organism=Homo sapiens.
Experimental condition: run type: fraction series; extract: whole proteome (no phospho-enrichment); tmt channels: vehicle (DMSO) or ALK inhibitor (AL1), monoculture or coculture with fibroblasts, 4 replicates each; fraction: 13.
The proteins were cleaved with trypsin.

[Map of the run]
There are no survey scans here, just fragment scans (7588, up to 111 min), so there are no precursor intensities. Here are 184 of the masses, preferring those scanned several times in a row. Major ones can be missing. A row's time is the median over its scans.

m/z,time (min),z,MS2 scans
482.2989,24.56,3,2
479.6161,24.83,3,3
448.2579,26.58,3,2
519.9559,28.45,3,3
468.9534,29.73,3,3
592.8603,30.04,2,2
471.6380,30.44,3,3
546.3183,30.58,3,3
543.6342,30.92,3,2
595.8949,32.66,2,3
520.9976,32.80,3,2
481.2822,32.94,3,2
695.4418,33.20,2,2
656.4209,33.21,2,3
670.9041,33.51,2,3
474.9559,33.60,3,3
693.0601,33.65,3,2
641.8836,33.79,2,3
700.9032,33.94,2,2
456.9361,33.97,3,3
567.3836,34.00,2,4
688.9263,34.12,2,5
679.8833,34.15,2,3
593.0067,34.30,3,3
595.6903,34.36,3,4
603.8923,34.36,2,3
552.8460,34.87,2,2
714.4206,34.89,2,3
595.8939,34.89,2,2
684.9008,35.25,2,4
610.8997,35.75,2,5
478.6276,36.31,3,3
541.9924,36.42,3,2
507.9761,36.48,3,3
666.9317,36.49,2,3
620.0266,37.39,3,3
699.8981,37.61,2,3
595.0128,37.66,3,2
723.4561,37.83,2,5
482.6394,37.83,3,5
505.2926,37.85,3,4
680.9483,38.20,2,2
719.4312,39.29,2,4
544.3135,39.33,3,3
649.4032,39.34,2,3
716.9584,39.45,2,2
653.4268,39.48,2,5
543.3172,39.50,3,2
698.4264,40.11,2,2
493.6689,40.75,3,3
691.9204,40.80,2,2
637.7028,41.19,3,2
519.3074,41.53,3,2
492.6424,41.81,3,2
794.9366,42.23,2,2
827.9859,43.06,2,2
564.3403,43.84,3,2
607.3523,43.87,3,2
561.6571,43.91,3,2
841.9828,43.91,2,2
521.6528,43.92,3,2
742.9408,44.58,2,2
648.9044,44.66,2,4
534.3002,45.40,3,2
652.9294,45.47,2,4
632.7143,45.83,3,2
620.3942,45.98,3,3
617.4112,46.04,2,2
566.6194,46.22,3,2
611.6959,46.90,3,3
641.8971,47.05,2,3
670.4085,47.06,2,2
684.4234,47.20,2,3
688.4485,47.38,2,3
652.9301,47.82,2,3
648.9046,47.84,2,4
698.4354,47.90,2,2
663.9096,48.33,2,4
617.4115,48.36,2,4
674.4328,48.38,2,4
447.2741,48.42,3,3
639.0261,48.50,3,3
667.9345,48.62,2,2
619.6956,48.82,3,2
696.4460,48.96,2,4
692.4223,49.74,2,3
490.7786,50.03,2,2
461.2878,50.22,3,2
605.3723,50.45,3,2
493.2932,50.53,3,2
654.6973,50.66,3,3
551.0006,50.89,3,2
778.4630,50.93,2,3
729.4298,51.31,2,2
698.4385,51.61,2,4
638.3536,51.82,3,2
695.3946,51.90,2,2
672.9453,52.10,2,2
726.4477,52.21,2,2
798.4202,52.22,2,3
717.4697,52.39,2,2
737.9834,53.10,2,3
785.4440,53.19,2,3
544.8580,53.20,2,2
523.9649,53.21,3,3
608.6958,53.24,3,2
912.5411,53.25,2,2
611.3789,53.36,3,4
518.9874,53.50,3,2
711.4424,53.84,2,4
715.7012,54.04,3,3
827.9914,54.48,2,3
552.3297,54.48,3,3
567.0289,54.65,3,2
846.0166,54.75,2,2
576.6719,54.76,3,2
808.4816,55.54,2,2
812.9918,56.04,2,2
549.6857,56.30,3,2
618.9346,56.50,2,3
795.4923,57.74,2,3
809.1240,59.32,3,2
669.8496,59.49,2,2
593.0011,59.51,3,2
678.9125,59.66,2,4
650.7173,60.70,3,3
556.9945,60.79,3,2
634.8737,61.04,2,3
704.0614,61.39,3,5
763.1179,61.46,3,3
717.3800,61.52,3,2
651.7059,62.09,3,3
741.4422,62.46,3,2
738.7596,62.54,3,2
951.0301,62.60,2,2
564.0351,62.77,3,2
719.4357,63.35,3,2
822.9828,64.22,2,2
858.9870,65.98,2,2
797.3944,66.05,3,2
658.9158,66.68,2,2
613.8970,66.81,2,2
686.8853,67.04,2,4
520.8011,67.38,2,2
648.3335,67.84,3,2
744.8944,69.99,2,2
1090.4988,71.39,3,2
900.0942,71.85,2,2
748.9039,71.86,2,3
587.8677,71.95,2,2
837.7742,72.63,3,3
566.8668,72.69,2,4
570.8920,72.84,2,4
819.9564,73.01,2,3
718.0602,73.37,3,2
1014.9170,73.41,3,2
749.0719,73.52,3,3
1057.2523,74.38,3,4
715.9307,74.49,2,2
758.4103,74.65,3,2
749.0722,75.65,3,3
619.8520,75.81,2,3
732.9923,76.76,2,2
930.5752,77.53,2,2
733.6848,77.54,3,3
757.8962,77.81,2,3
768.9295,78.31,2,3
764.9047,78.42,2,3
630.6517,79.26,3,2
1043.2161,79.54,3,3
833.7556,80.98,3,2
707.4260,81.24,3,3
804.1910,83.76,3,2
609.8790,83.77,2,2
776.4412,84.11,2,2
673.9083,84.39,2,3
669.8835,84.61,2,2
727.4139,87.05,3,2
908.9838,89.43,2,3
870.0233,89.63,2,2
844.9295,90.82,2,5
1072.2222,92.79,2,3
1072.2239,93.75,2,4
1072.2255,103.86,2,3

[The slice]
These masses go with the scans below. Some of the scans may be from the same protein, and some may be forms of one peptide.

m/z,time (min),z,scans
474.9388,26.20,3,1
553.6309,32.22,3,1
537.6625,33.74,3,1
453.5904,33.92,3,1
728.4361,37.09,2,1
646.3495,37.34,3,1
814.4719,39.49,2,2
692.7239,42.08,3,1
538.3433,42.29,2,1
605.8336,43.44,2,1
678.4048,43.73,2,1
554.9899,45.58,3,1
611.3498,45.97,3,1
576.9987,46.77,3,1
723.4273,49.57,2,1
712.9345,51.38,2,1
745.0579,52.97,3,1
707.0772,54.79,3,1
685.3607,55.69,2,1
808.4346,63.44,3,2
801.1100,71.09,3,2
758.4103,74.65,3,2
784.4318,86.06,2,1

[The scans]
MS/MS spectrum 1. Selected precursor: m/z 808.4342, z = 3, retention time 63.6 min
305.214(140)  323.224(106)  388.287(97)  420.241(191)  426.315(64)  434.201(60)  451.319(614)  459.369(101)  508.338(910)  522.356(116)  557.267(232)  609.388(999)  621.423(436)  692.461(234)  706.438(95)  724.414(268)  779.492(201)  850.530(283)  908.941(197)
Best hit: [TMTpro]-DSGRDYVAQFEASALGK[TMTpro] as its M+1 isotope (prob. 0.90)
Interpreted peaks: y1 (451.32), y2 (508.34), y3 (621.42), y4 (692.46), y5 (779.49), y6 (850.53), b1 (420.24), whole tag (305.21)

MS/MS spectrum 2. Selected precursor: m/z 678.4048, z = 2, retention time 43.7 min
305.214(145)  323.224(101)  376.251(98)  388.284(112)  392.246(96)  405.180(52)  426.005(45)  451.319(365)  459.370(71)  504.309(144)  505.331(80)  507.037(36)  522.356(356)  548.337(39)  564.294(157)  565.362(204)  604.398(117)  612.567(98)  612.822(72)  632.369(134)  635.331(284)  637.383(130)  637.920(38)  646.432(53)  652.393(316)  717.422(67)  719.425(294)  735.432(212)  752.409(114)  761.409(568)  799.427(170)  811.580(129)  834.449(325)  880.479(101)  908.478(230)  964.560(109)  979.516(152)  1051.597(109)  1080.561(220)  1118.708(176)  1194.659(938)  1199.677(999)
Best hit: [TMTpro]-SLVDDAK[TMTpro] (prob. 0.99)
Interpreted peaks: y1 (451.32), y2 (522.36), y3 (637.38), y4 (752.41), y6 (964.56), b1 (392.25), b2 (505.33), b3 (604.40), b4 (719.43), b5 (834.45), whole tag (305.21)

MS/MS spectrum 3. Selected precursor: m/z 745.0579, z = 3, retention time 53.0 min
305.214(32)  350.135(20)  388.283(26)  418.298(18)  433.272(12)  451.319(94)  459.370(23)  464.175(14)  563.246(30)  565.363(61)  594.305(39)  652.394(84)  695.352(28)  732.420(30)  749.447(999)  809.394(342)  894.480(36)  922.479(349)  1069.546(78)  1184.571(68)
Best hit: [TMTpro]-SSDTNIFDSNVPSNK[TMTpro] (prob. 0.99)
Interpreted peaks: y1 (451.32), y2 (565.36), y3 (652.39), y4 (749.45), b3 (594.31), b4 (695.35), b5 (809.39), b6 (922.48), b7 (1069.55), b8 (1184.57), y4-17 (732.42), a6 (894.48), internal-FDS (350.14), internal-FDSN (464.18), whole tag (305.21)

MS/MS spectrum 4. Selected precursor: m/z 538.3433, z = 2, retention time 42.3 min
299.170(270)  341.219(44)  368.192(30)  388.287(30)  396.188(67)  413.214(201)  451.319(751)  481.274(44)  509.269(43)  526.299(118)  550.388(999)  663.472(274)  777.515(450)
Best hit: NALNIVK[TMTpro] (prob. 0.98)
Interpreted peaks: y1 (451.32), y2 (550.39), y3 (663.47), y4 (777.52), b3 (299.17), b4 (413.21), b5 (526.30), b4-17 (396.19), b5-17 (509.27), internal-LNI (341.22)

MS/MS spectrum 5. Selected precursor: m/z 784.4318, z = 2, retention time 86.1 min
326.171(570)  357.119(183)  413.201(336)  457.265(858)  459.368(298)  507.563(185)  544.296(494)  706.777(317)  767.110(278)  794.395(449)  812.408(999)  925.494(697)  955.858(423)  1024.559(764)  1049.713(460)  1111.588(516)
Best hit: [TMTpro]-DSGFTIVSPLDI (prob. 0.90)
Interpreted peaks: y4 (457.27), y5 (544.30), b5 (812.41), b6 (925.49), b7 (1024.56), b8 (1111.59), b5-18 (794.40), internal-PLD (326.17), internal-SPLD (413.20)

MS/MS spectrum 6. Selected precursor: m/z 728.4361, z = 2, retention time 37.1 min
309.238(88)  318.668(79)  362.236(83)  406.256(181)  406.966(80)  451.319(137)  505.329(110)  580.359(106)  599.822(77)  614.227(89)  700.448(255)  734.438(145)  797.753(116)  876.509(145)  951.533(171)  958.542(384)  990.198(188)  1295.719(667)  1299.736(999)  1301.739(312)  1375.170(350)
Best hit: [TMTpro]-TVSAAAAEK[TMTpro] (prob. 0.99)
Interpreted peaks: y1 (451.32), y2 (580.36), y7 (951.53), b1 (406.26), b2 (505.33), b5 (734.44), b7 (876.51)

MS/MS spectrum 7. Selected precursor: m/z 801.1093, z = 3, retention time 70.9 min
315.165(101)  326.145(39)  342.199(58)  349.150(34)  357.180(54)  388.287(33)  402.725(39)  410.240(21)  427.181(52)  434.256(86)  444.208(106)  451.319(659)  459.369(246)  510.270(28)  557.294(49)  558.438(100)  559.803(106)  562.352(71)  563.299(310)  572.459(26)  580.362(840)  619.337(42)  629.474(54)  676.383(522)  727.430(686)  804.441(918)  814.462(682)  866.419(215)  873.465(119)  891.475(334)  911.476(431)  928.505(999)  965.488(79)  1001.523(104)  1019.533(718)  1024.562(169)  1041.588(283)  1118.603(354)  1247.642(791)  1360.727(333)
Best hit: [TMTpro]-EELQSQVELLNSFEK[TMTpro] (prob. 0.99)
Interpreted peaks: y1 (451.32), y2 (580.36), y3 (727.43), y4 (814.46), y5 (928.51), y6 (1041.59), b1 (434.26), b2 (563.30), b3 (676.38), b4 (804.44), b5 (891.48), b6 (1019.53), b7 (1118.60), b8 (1247.64), b9 (1360.73), y2-18 (562.35), y5-17 (911.48), y6-17 (1024.56), b5-18 (873.47), b6-18 (1001.52), internal-SQV (315.17), internal-NSF (349.15), internal-QVE (357.18), internal-SQVE (444.21)

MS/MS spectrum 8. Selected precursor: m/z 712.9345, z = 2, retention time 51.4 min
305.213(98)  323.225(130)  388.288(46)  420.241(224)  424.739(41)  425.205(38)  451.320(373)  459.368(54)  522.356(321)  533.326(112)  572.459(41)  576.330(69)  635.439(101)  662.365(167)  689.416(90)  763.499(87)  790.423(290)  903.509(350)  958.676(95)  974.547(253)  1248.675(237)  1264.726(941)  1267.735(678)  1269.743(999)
Best hit: [TMTpro]-DLEQLAK[TMTpro] (prob. 0.50); [TMTpro]-DIEQIAK[TMTpro] (prob. 0.50)
The I/L forms fit the peaks equally well.
Interpreted peaks (first sequence): y1 (451.32), y2 (522.36), y3 (635.44), y4 (763.50), b1 (420.24), b2 (533.33), b3 (662.37), b4 (790.42), b5 (903.51), b6 (974.55), whole tag (305.21)

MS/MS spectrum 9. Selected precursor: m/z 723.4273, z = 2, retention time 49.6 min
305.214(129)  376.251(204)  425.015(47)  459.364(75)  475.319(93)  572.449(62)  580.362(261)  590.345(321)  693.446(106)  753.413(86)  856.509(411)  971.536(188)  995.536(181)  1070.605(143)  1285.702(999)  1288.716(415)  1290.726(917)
Best hit: [TMTpro]-AVDYIEK[TMTpro] (prob. 0.99)
Interpreted peaks: y2 (580.36), y3 (693.45), y4 (856.51), y5 (971.54), y6 (1070.61), b1 (376.25), b2 (475.32), b3 (590.35), b4 (753.41), b6 (995.54), whole tag (305.21)

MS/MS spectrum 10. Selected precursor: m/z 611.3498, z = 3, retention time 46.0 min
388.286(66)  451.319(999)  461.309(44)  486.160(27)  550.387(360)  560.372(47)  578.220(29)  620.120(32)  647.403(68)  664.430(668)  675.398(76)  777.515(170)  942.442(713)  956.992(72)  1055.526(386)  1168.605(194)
Best hit: HLREYQDLLNVK[TMTpro] (prob. 0.90)
Interpreted peaks: y1 (451.32), y2 (550.39), y3 (664.43), y4 (777.52), b7 (942.44), b8 (1055.53), b9 (1168.61), y3-17 (647.40)

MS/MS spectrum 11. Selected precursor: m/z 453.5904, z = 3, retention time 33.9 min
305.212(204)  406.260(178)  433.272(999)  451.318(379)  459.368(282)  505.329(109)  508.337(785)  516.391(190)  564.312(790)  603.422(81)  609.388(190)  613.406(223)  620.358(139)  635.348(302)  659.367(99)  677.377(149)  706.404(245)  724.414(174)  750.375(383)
Best hit: [TMTpro]-QMADTGK[TMTpro] (prob. 0.99)
Interpreted peaks: y1 (451.32), y2 (508.34), y3 (609.39), y4 (724.41), b1 (433.27), b2 (564.31), b3 (635.35), b4 (750.38), y4-18 (706.40), whole tag (305.21)

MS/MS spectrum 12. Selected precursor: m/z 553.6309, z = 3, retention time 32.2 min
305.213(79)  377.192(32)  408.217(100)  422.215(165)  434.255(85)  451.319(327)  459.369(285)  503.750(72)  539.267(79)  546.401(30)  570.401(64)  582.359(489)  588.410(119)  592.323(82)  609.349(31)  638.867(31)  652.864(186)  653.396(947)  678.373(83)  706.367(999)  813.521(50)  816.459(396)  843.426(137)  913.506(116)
Best hit: [TMTpro]-ETGNHYAMK[TMTpro] (prob. 0.99)
Interpreted peaks: y1 (451.32), y2 (582.36), y3 (653.40), y4 (816.46), b1 (434.26), b3 (592.32), b4 (706.37), b5 (843.43), b5^2 (422.22), b6^2 (503.75), b7^2 (539.27), a4 (678.37), whole tag (305.21)

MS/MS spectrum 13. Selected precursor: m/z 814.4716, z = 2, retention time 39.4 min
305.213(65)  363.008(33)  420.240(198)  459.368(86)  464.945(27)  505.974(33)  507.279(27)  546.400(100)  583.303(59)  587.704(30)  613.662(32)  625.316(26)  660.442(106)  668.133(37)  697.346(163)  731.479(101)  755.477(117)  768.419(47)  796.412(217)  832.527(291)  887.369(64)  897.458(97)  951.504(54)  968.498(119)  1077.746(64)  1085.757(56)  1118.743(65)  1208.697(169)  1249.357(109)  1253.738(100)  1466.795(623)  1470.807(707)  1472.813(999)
Best hit: unassigned

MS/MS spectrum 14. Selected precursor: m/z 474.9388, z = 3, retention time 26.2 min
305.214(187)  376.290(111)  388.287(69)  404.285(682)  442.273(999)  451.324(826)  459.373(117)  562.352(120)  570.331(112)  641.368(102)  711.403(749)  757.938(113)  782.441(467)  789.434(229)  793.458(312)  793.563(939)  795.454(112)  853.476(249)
Best hit: [TMTpro]-HQAAMEK[TMTpro] (prob. 0.98)
Interpreted peaks: y1 (451.32), y3 (711.40), y4 (782.44), y5 (853.48), b1 (442.27), b2 (570.33), b3 (641.37), y2-18 (562.35), whole tag (305.21)

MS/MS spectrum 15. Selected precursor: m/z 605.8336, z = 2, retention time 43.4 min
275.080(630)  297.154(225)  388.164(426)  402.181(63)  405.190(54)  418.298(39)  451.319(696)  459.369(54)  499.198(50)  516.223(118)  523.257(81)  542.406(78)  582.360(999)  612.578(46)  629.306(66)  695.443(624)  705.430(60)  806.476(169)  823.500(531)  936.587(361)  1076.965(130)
Best hit: NC[Carbamidomethyl]IQLMK[TMTpro] (prob. 0.99)
Interpreted peaks: y1 (451.32), y2 (582.36), y3 (695.44), y4 (823.50), y5 (936.59), b2 (275.08), b3 (388.16), b4 (516.22), b5 (629.31), y4-17 (806.48), b4-17 (499.20), internal-C[Carbamidomethyl]IQ (402.18)

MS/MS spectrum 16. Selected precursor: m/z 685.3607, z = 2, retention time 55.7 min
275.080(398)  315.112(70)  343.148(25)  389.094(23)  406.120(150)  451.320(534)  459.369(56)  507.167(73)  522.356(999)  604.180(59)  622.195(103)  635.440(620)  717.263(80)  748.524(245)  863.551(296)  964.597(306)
Best hit: NC[Carbamidomethyl]MTDLLAK[TMTpro] (prob. 0.99)
Interpreted peaks: y1 (451.32), y2 (522.36), y3 (635.44), y4 (748.52), y5 (863.55), y6 (964.60), b2 (275.08), b3 (406.12), b4 (507.17), b5 (622.20), b3-17 (389.09), b5-18 (604.18), b6-18 (717.26)

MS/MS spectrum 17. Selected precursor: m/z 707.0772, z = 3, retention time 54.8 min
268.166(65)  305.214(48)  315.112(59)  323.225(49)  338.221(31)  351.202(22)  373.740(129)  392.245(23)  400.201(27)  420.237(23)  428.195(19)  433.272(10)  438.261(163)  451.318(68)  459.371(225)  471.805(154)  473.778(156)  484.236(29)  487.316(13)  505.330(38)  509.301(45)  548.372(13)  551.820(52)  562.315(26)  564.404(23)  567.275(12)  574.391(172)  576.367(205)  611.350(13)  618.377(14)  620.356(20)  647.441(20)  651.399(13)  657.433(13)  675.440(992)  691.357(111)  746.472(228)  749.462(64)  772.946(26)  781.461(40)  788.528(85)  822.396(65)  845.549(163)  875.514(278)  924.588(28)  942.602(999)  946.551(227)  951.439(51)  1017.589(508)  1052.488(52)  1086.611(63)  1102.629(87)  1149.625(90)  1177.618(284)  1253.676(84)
Best hit: no reliable match

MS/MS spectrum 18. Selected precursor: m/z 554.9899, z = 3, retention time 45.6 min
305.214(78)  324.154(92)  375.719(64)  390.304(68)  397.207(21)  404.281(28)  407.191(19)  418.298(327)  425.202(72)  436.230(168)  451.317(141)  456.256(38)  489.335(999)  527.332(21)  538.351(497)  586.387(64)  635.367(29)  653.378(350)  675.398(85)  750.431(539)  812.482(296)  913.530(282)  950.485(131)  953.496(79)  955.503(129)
Best hit: [TMTpro]-IAPPETPDSK[TMTpro] (prob. 0.99)
Interpreted peaks: y1 (451.32), y2 (538.35), y3 (653.38), y4 (750.43), y4^2 (375.72), b1 (418.30), b2 (489.34), b3 (586.39), b5 (812.48), b6 (913.53), y3-18 (635.37), a1 (390.30), internal-PPE (324.15), internal-PPET (425.20), whole tag (305.21)

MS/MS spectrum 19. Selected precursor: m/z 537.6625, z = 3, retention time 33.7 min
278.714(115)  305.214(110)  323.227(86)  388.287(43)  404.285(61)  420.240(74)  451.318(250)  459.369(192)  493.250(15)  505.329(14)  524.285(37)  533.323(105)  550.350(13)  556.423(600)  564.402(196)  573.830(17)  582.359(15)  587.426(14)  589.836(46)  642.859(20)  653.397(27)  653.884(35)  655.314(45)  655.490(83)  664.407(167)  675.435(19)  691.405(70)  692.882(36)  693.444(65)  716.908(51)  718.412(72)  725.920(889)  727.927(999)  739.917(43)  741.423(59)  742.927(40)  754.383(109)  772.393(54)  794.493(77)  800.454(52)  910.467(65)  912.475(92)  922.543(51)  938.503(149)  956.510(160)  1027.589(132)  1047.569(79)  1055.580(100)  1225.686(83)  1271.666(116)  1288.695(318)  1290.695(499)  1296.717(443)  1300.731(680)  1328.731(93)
Best hit: [TMTpro]-VERQTELK[TMTpro] (prob. 0.90)
Interpreted peaks: y1 (451.32), y2 (564.40), y3 (693.44), y4 (794.49), y5 (922.54), b1 (404.29), b2 (533.32), b6 (1047.57), b6^2 (524.29), y3-18 (675.44), b4-17 (800.45), a2 (505.33), whole tag (305.21)

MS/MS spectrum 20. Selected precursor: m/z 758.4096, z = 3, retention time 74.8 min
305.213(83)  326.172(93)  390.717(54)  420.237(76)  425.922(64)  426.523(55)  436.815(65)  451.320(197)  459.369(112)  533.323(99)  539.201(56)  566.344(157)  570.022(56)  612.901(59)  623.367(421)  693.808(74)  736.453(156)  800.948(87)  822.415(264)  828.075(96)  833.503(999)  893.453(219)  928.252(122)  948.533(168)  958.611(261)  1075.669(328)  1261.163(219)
Best hit: [TMTpro]-DISSDAFTALDPLGDK[TMTpro] (prob. 0.99)
Interpreted peaks: y1 (451.32), y2 (566.34), y3 (623.37), y4 (736.45), y5 (833.50), y6 (948.53), b1 (420.24), b2 (533.32), b5 (822.42), b6 (893.45), internal-LDP (326.17), whole tag (305.21)

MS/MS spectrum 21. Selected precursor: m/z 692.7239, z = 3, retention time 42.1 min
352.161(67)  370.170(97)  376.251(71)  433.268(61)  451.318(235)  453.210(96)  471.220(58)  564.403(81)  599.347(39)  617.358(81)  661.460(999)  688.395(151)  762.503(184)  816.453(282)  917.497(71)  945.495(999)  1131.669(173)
Best hit: [TMTpro]-AGPSAQEPGSQTPLK[TMTpro] (prob. 0.99)
Interpreted peaks: y1 (451.32), y2 (564.40), y3 (661.46), y4 (762.50), y8 (1131.67), b1 (376.25), b2 (433.27), b4 (617.36), b5 (688.40), b6 (816.45), b7 (945.50), b4-18 (599.35), a7 (917.50), internal-PGSQ (370.17), internal-PGSQT (471.22)

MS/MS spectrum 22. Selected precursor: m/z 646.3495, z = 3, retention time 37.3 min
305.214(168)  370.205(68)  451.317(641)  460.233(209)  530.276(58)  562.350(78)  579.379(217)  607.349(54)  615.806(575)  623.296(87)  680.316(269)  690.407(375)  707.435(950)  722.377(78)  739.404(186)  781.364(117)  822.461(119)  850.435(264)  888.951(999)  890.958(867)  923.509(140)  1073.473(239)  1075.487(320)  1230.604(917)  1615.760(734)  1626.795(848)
Best hit: [TMTpro]-YRDQFTDQQK[TMTpro] (prob. 0.99)
Interpreted peaks: y1 (451.32), y2 (579.38), y3 (707.44), y4 (822.46), y5 (923.51), b3 (739.40), b3^2 (370.21), b7 (1230.60), b7^2 (615.81), y2-17 (562.35), y3-17 (690.41), b2-17 (607.35), b3-17 (722.38), b4-17 (850.44), whole tag (305.21)

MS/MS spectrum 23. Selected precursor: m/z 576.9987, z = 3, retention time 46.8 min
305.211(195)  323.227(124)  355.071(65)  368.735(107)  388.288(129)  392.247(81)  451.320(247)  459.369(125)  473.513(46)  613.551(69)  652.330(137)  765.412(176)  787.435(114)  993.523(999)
Best hit: [TMTpro]-SMELLDERK[TMTpro] (prob. 0.98)
Interpreted peaks: y1 (451.32), y3^2 (368.74), b1 (392.25), b3 (652.33), b4 (765.41), b6 (993.52)

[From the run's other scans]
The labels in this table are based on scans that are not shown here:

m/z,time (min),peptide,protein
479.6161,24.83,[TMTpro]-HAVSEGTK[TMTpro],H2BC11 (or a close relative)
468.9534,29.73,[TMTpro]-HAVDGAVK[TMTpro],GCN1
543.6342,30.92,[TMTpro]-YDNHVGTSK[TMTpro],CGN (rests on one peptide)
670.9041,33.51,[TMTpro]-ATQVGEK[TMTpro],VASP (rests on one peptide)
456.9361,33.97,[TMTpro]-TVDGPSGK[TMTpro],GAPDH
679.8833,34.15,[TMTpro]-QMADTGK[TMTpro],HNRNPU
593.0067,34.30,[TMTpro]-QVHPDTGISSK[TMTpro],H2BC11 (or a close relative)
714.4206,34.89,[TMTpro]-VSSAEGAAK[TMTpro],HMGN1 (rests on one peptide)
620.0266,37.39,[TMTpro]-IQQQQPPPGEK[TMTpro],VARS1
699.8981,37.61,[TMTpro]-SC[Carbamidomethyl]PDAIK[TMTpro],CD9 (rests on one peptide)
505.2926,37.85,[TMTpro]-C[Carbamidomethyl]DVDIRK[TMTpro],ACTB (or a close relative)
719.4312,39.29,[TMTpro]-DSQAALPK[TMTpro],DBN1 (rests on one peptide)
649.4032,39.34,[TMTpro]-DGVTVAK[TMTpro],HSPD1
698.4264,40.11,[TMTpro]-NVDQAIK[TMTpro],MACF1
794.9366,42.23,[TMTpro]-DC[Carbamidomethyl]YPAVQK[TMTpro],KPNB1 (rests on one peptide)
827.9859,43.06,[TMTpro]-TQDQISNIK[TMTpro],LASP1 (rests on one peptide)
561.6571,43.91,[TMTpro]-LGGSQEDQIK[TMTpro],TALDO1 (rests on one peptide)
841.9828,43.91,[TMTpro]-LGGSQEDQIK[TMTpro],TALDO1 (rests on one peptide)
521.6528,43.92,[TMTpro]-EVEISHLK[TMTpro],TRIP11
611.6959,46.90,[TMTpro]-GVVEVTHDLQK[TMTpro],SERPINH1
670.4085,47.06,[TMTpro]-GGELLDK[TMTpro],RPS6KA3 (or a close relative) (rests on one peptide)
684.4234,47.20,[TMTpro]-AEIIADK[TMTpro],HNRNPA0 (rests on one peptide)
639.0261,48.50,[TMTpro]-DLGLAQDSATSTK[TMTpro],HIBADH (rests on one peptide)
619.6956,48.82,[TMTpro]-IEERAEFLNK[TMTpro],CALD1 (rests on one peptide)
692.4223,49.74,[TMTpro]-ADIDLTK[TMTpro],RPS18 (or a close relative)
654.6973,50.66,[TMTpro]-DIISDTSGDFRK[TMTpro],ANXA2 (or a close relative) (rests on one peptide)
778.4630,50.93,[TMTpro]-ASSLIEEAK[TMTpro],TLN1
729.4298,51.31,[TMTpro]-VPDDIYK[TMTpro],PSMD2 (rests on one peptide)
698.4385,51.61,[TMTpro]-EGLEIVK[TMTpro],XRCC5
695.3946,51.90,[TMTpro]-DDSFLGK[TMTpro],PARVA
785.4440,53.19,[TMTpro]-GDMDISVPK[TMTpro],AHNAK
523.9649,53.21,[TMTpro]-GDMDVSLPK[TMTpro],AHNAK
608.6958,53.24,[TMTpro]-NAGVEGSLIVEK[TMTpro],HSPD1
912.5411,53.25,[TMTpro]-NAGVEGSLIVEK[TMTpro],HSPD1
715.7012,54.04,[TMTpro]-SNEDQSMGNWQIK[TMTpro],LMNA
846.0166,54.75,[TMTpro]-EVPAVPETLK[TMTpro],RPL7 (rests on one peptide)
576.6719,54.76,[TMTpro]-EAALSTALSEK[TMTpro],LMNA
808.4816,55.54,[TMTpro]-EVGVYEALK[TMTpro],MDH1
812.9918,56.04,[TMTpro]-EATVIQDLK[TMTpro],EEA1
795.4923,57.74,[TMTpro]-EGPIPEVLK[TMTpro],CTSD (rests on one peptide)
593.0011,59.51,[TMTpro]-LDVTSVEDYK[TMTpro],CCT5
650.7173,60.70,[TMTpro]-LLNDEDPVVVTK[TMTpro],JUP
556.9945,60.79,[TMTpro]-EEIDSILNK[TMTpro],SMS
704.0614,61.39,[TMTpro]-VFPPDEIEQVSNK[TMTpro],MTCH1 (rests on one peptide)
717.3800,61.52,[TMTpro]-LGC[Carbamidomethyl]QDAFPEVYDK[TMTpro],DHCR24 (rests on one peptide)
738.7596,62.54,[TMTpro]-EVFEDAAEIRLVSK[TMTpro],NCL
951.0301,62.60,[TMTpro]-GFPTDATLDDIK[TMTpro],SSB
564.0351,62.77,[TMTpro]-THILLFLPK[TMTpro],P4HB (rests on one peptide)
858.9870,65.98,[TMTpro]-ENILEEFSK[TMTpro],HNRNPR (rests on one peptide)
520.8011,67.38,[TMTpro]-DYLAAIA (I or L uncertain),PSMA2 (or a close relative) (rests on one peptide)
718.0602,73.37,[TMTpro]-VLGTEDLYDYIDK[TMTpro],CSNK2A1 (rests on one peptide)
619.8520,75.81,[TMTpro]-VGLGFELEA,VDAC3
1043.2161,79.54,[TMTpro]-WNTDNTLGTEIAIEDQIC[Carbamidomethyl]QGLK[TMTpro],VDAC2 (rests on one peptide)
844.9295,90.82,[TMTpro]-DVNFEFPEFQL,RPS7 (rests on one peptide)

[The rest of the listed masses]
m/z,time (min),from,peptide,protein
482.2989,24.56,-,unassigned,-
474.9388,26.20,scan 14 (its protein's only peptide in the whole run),[TMTpro]-HQAAMEK[TMTpro],TAOK1 (rests on one peptide)
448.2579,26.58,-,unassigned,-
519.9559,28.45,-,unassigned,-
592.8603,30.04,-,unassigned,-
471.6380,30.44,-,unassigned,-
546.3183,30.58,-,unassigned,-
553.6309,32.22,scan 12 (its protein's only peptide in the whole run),[TMTpro]-ETGNHYAMK[TMTpro],PRKACA (rests on one peptide)
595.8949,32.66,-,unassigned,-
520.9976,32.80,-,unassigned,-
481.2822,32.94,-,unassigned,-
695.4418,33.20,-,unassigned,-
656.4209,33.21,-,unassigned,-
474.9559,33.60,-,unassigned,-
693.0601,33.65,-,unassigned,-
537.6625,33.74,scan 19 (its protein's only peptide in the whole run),[TMTpro]-VERQTELK[TMTpro],PABPC1 (or a close relative) (rests on one peptide)
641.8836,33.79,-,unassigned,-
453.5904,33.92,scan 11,[TMTpro]-QMADTGK[TMTpro],HNRNPU
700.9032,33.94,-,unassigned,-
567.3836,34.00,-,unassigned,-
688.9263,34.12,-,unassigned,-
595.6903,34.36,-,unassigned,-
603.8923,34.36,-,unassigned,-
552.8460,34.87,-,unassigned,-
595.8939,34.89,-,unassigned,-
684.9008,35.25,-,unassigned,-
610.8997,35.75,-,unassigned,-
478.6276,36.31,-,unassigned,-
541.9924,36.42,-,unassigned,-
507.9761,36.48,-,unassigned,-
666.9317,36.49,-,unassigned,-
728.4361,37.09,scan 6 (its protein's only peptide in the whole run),[TMTpro]-TVSAAAAEK[TMTpro],NUDCD3 (rests on one peptide)
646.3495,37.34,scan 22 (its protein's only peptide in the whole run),[TMTpro]-YRDQFTDQQK[TMTpro],MYO1B (rests on one peptide)
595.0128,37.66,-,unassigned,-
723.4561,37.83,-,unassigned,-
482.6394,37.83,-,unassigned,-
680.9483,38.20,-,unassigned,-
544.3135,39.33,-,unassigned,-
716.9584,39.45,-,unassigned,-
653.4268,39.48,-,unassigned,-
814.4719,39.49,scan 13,unassigned,-
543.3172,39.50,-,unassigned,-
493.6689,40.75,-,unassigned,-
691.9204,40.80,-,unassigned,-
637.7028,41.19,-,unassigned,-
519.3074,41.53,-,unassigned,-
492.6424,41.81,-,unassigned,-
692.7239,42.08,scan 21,[TMTpro]-AGPSAQEPGSQTPLK[TMTpro],SPAG9
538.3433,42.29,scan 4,NALNIVK[TMTpro],SPAG9
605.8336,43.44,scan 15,NC[Carbamidomethyl]IQLMK[TMTpro],TPP2
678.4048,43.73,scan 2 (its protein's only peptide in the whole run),[TMTpro]-SLVDDAK[TMTpro],OSMR (rests on one peptide)
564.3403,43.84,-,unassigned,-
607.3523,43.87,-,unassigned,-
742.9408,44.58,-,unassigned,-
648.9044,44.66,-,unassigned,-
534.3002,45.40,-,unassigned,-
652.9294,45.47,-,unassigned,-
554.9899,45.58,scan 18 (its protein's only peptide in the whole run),[TMTpro]-IAPPETPDSK[TMTpro],IGF2BP1 (rests on one peptide)
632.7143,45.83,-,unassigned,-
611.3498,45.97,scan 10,HLREYQDLLNVK[TMTpro],VIM (or a close relative)
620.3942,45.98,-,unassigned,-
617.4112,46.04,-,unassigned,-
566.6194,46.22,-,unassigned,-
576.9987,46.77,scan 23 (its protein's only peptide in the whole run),[TMTpro]-SMELLDERK[TMTpro],ABCA1 (rests on one peptide)
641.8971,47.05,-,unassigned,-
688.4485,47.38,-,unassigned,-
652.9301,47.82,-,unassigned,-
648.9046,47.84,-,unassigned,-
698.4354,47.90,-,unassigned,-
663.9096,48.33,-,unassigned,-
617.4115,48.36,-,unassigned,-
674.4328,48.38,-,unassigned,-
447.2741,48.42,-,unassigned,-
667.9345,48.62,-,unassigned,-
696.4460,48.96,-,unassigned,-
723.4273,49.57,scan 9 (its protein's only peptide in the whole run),[TMTpro]-AVDYIEK[TMTpro],SKIC3 (rests on one peptide)
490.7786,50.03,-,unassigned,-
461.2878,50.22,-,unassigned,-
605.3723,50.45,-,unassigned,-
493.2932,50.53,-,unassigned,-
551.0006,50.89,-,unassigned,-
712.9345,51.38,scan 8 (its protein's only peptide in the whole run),[TMTpro]-DLEQLAK[TMTpro] (I or L uncertain),RNF213 (or a close relative) (rests on one peptide)
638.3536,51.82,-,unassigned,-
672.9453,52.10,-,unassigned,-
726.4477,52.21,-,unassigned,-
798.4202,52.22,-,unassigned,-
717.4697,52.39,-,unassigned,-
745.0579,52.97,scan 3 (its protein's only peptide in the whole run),[TMTpro]-SSDTNIFDSNVPSNK[TMTpro],ZC3H14 (rests on one peptide)
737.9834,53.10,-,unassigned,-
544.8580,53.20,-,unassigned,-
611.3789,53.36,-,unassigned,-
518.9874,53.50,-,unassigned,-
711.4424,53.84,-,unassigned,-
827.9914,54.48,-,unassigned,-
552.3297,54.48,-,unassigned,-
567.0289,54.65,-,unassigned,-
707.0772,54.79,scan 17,unassigned,-
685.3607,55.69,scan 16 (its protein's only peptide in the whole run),NC[Carbamidomethyl]MTDLLAK[TMTpro],REEP5 (rests on one peptide)
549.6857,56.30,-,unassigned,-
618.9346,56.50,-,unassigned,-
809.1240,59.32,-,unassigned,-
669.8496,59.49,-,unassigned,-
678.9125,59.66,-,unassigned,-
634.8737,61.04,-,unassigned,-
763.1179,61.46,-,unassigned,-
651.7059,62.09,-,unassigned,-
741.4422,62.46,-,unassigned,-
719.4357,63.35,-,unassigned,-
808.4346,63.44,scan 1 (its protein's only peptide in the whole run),[TMTpro]-DSGRDYVAQFEASALGK[TMTpro] as its M+1 isotope,"APOA1 of Bos taurus, a contaminant (rests on one peptide)"
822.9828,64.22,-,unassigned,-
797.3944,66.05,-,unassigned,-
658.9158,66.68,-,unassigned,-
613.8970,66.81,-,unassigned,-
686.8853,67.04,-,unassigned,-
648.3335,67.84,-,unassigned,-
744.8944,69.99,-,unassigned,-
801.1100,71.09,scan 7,[TMTpro]-EELQSQVELLNSFEK[TMTpro],TPP2
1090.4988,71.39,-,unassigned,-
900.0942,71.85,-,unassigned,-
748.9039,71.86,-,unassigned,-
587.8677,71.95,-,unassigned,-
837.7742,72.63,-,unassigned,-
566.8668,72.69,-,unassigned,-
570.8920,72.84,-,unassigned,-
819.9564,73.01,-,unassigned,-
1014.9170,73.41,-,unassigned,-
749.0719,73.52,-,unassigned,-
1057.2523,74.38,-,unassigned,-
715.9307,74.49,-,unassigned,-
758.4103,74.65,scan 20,[TMTpro]-DISSDAFTALDPLGDK[TMTpro],DAB2
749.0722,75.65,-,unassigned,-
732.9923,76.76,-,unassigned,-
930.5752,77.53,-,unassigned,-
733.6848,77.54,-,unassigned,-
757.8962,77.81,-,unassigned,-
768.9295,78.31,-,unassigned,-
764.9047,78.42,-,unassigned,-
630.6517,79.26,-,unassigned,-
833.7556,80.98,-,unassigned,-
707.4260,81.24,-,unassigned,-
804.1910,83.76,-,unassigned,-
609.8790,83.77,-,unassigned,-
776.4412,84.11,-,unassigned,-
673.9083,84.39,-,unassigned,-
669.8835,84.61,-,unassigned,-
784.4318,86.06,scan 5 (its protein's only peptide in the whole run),[TMTpro]-DSGFTIVSPLDI,TBC1D5 (rests on one peptide)
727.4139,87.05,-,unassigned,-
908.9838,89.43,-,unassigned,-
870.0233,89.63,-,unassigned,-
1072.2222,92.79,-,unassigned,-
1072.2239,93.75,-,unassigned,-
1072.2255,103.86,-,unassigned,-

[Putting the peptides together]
- Scans 4 and 21: 2 peptides of C-Jun-amino-terminal kinase-interacting protein 4 (SPAG9, O60271). These scans cover residues 425-431 and 1253-1267 of its 1321 residues.
- Scans 7 and 15: 2 peptides of Tripeptidyl-peptidase 2 (TPP2, P29144). These scans cover residues 172-186 and 1217-1223 of its 1249 residues.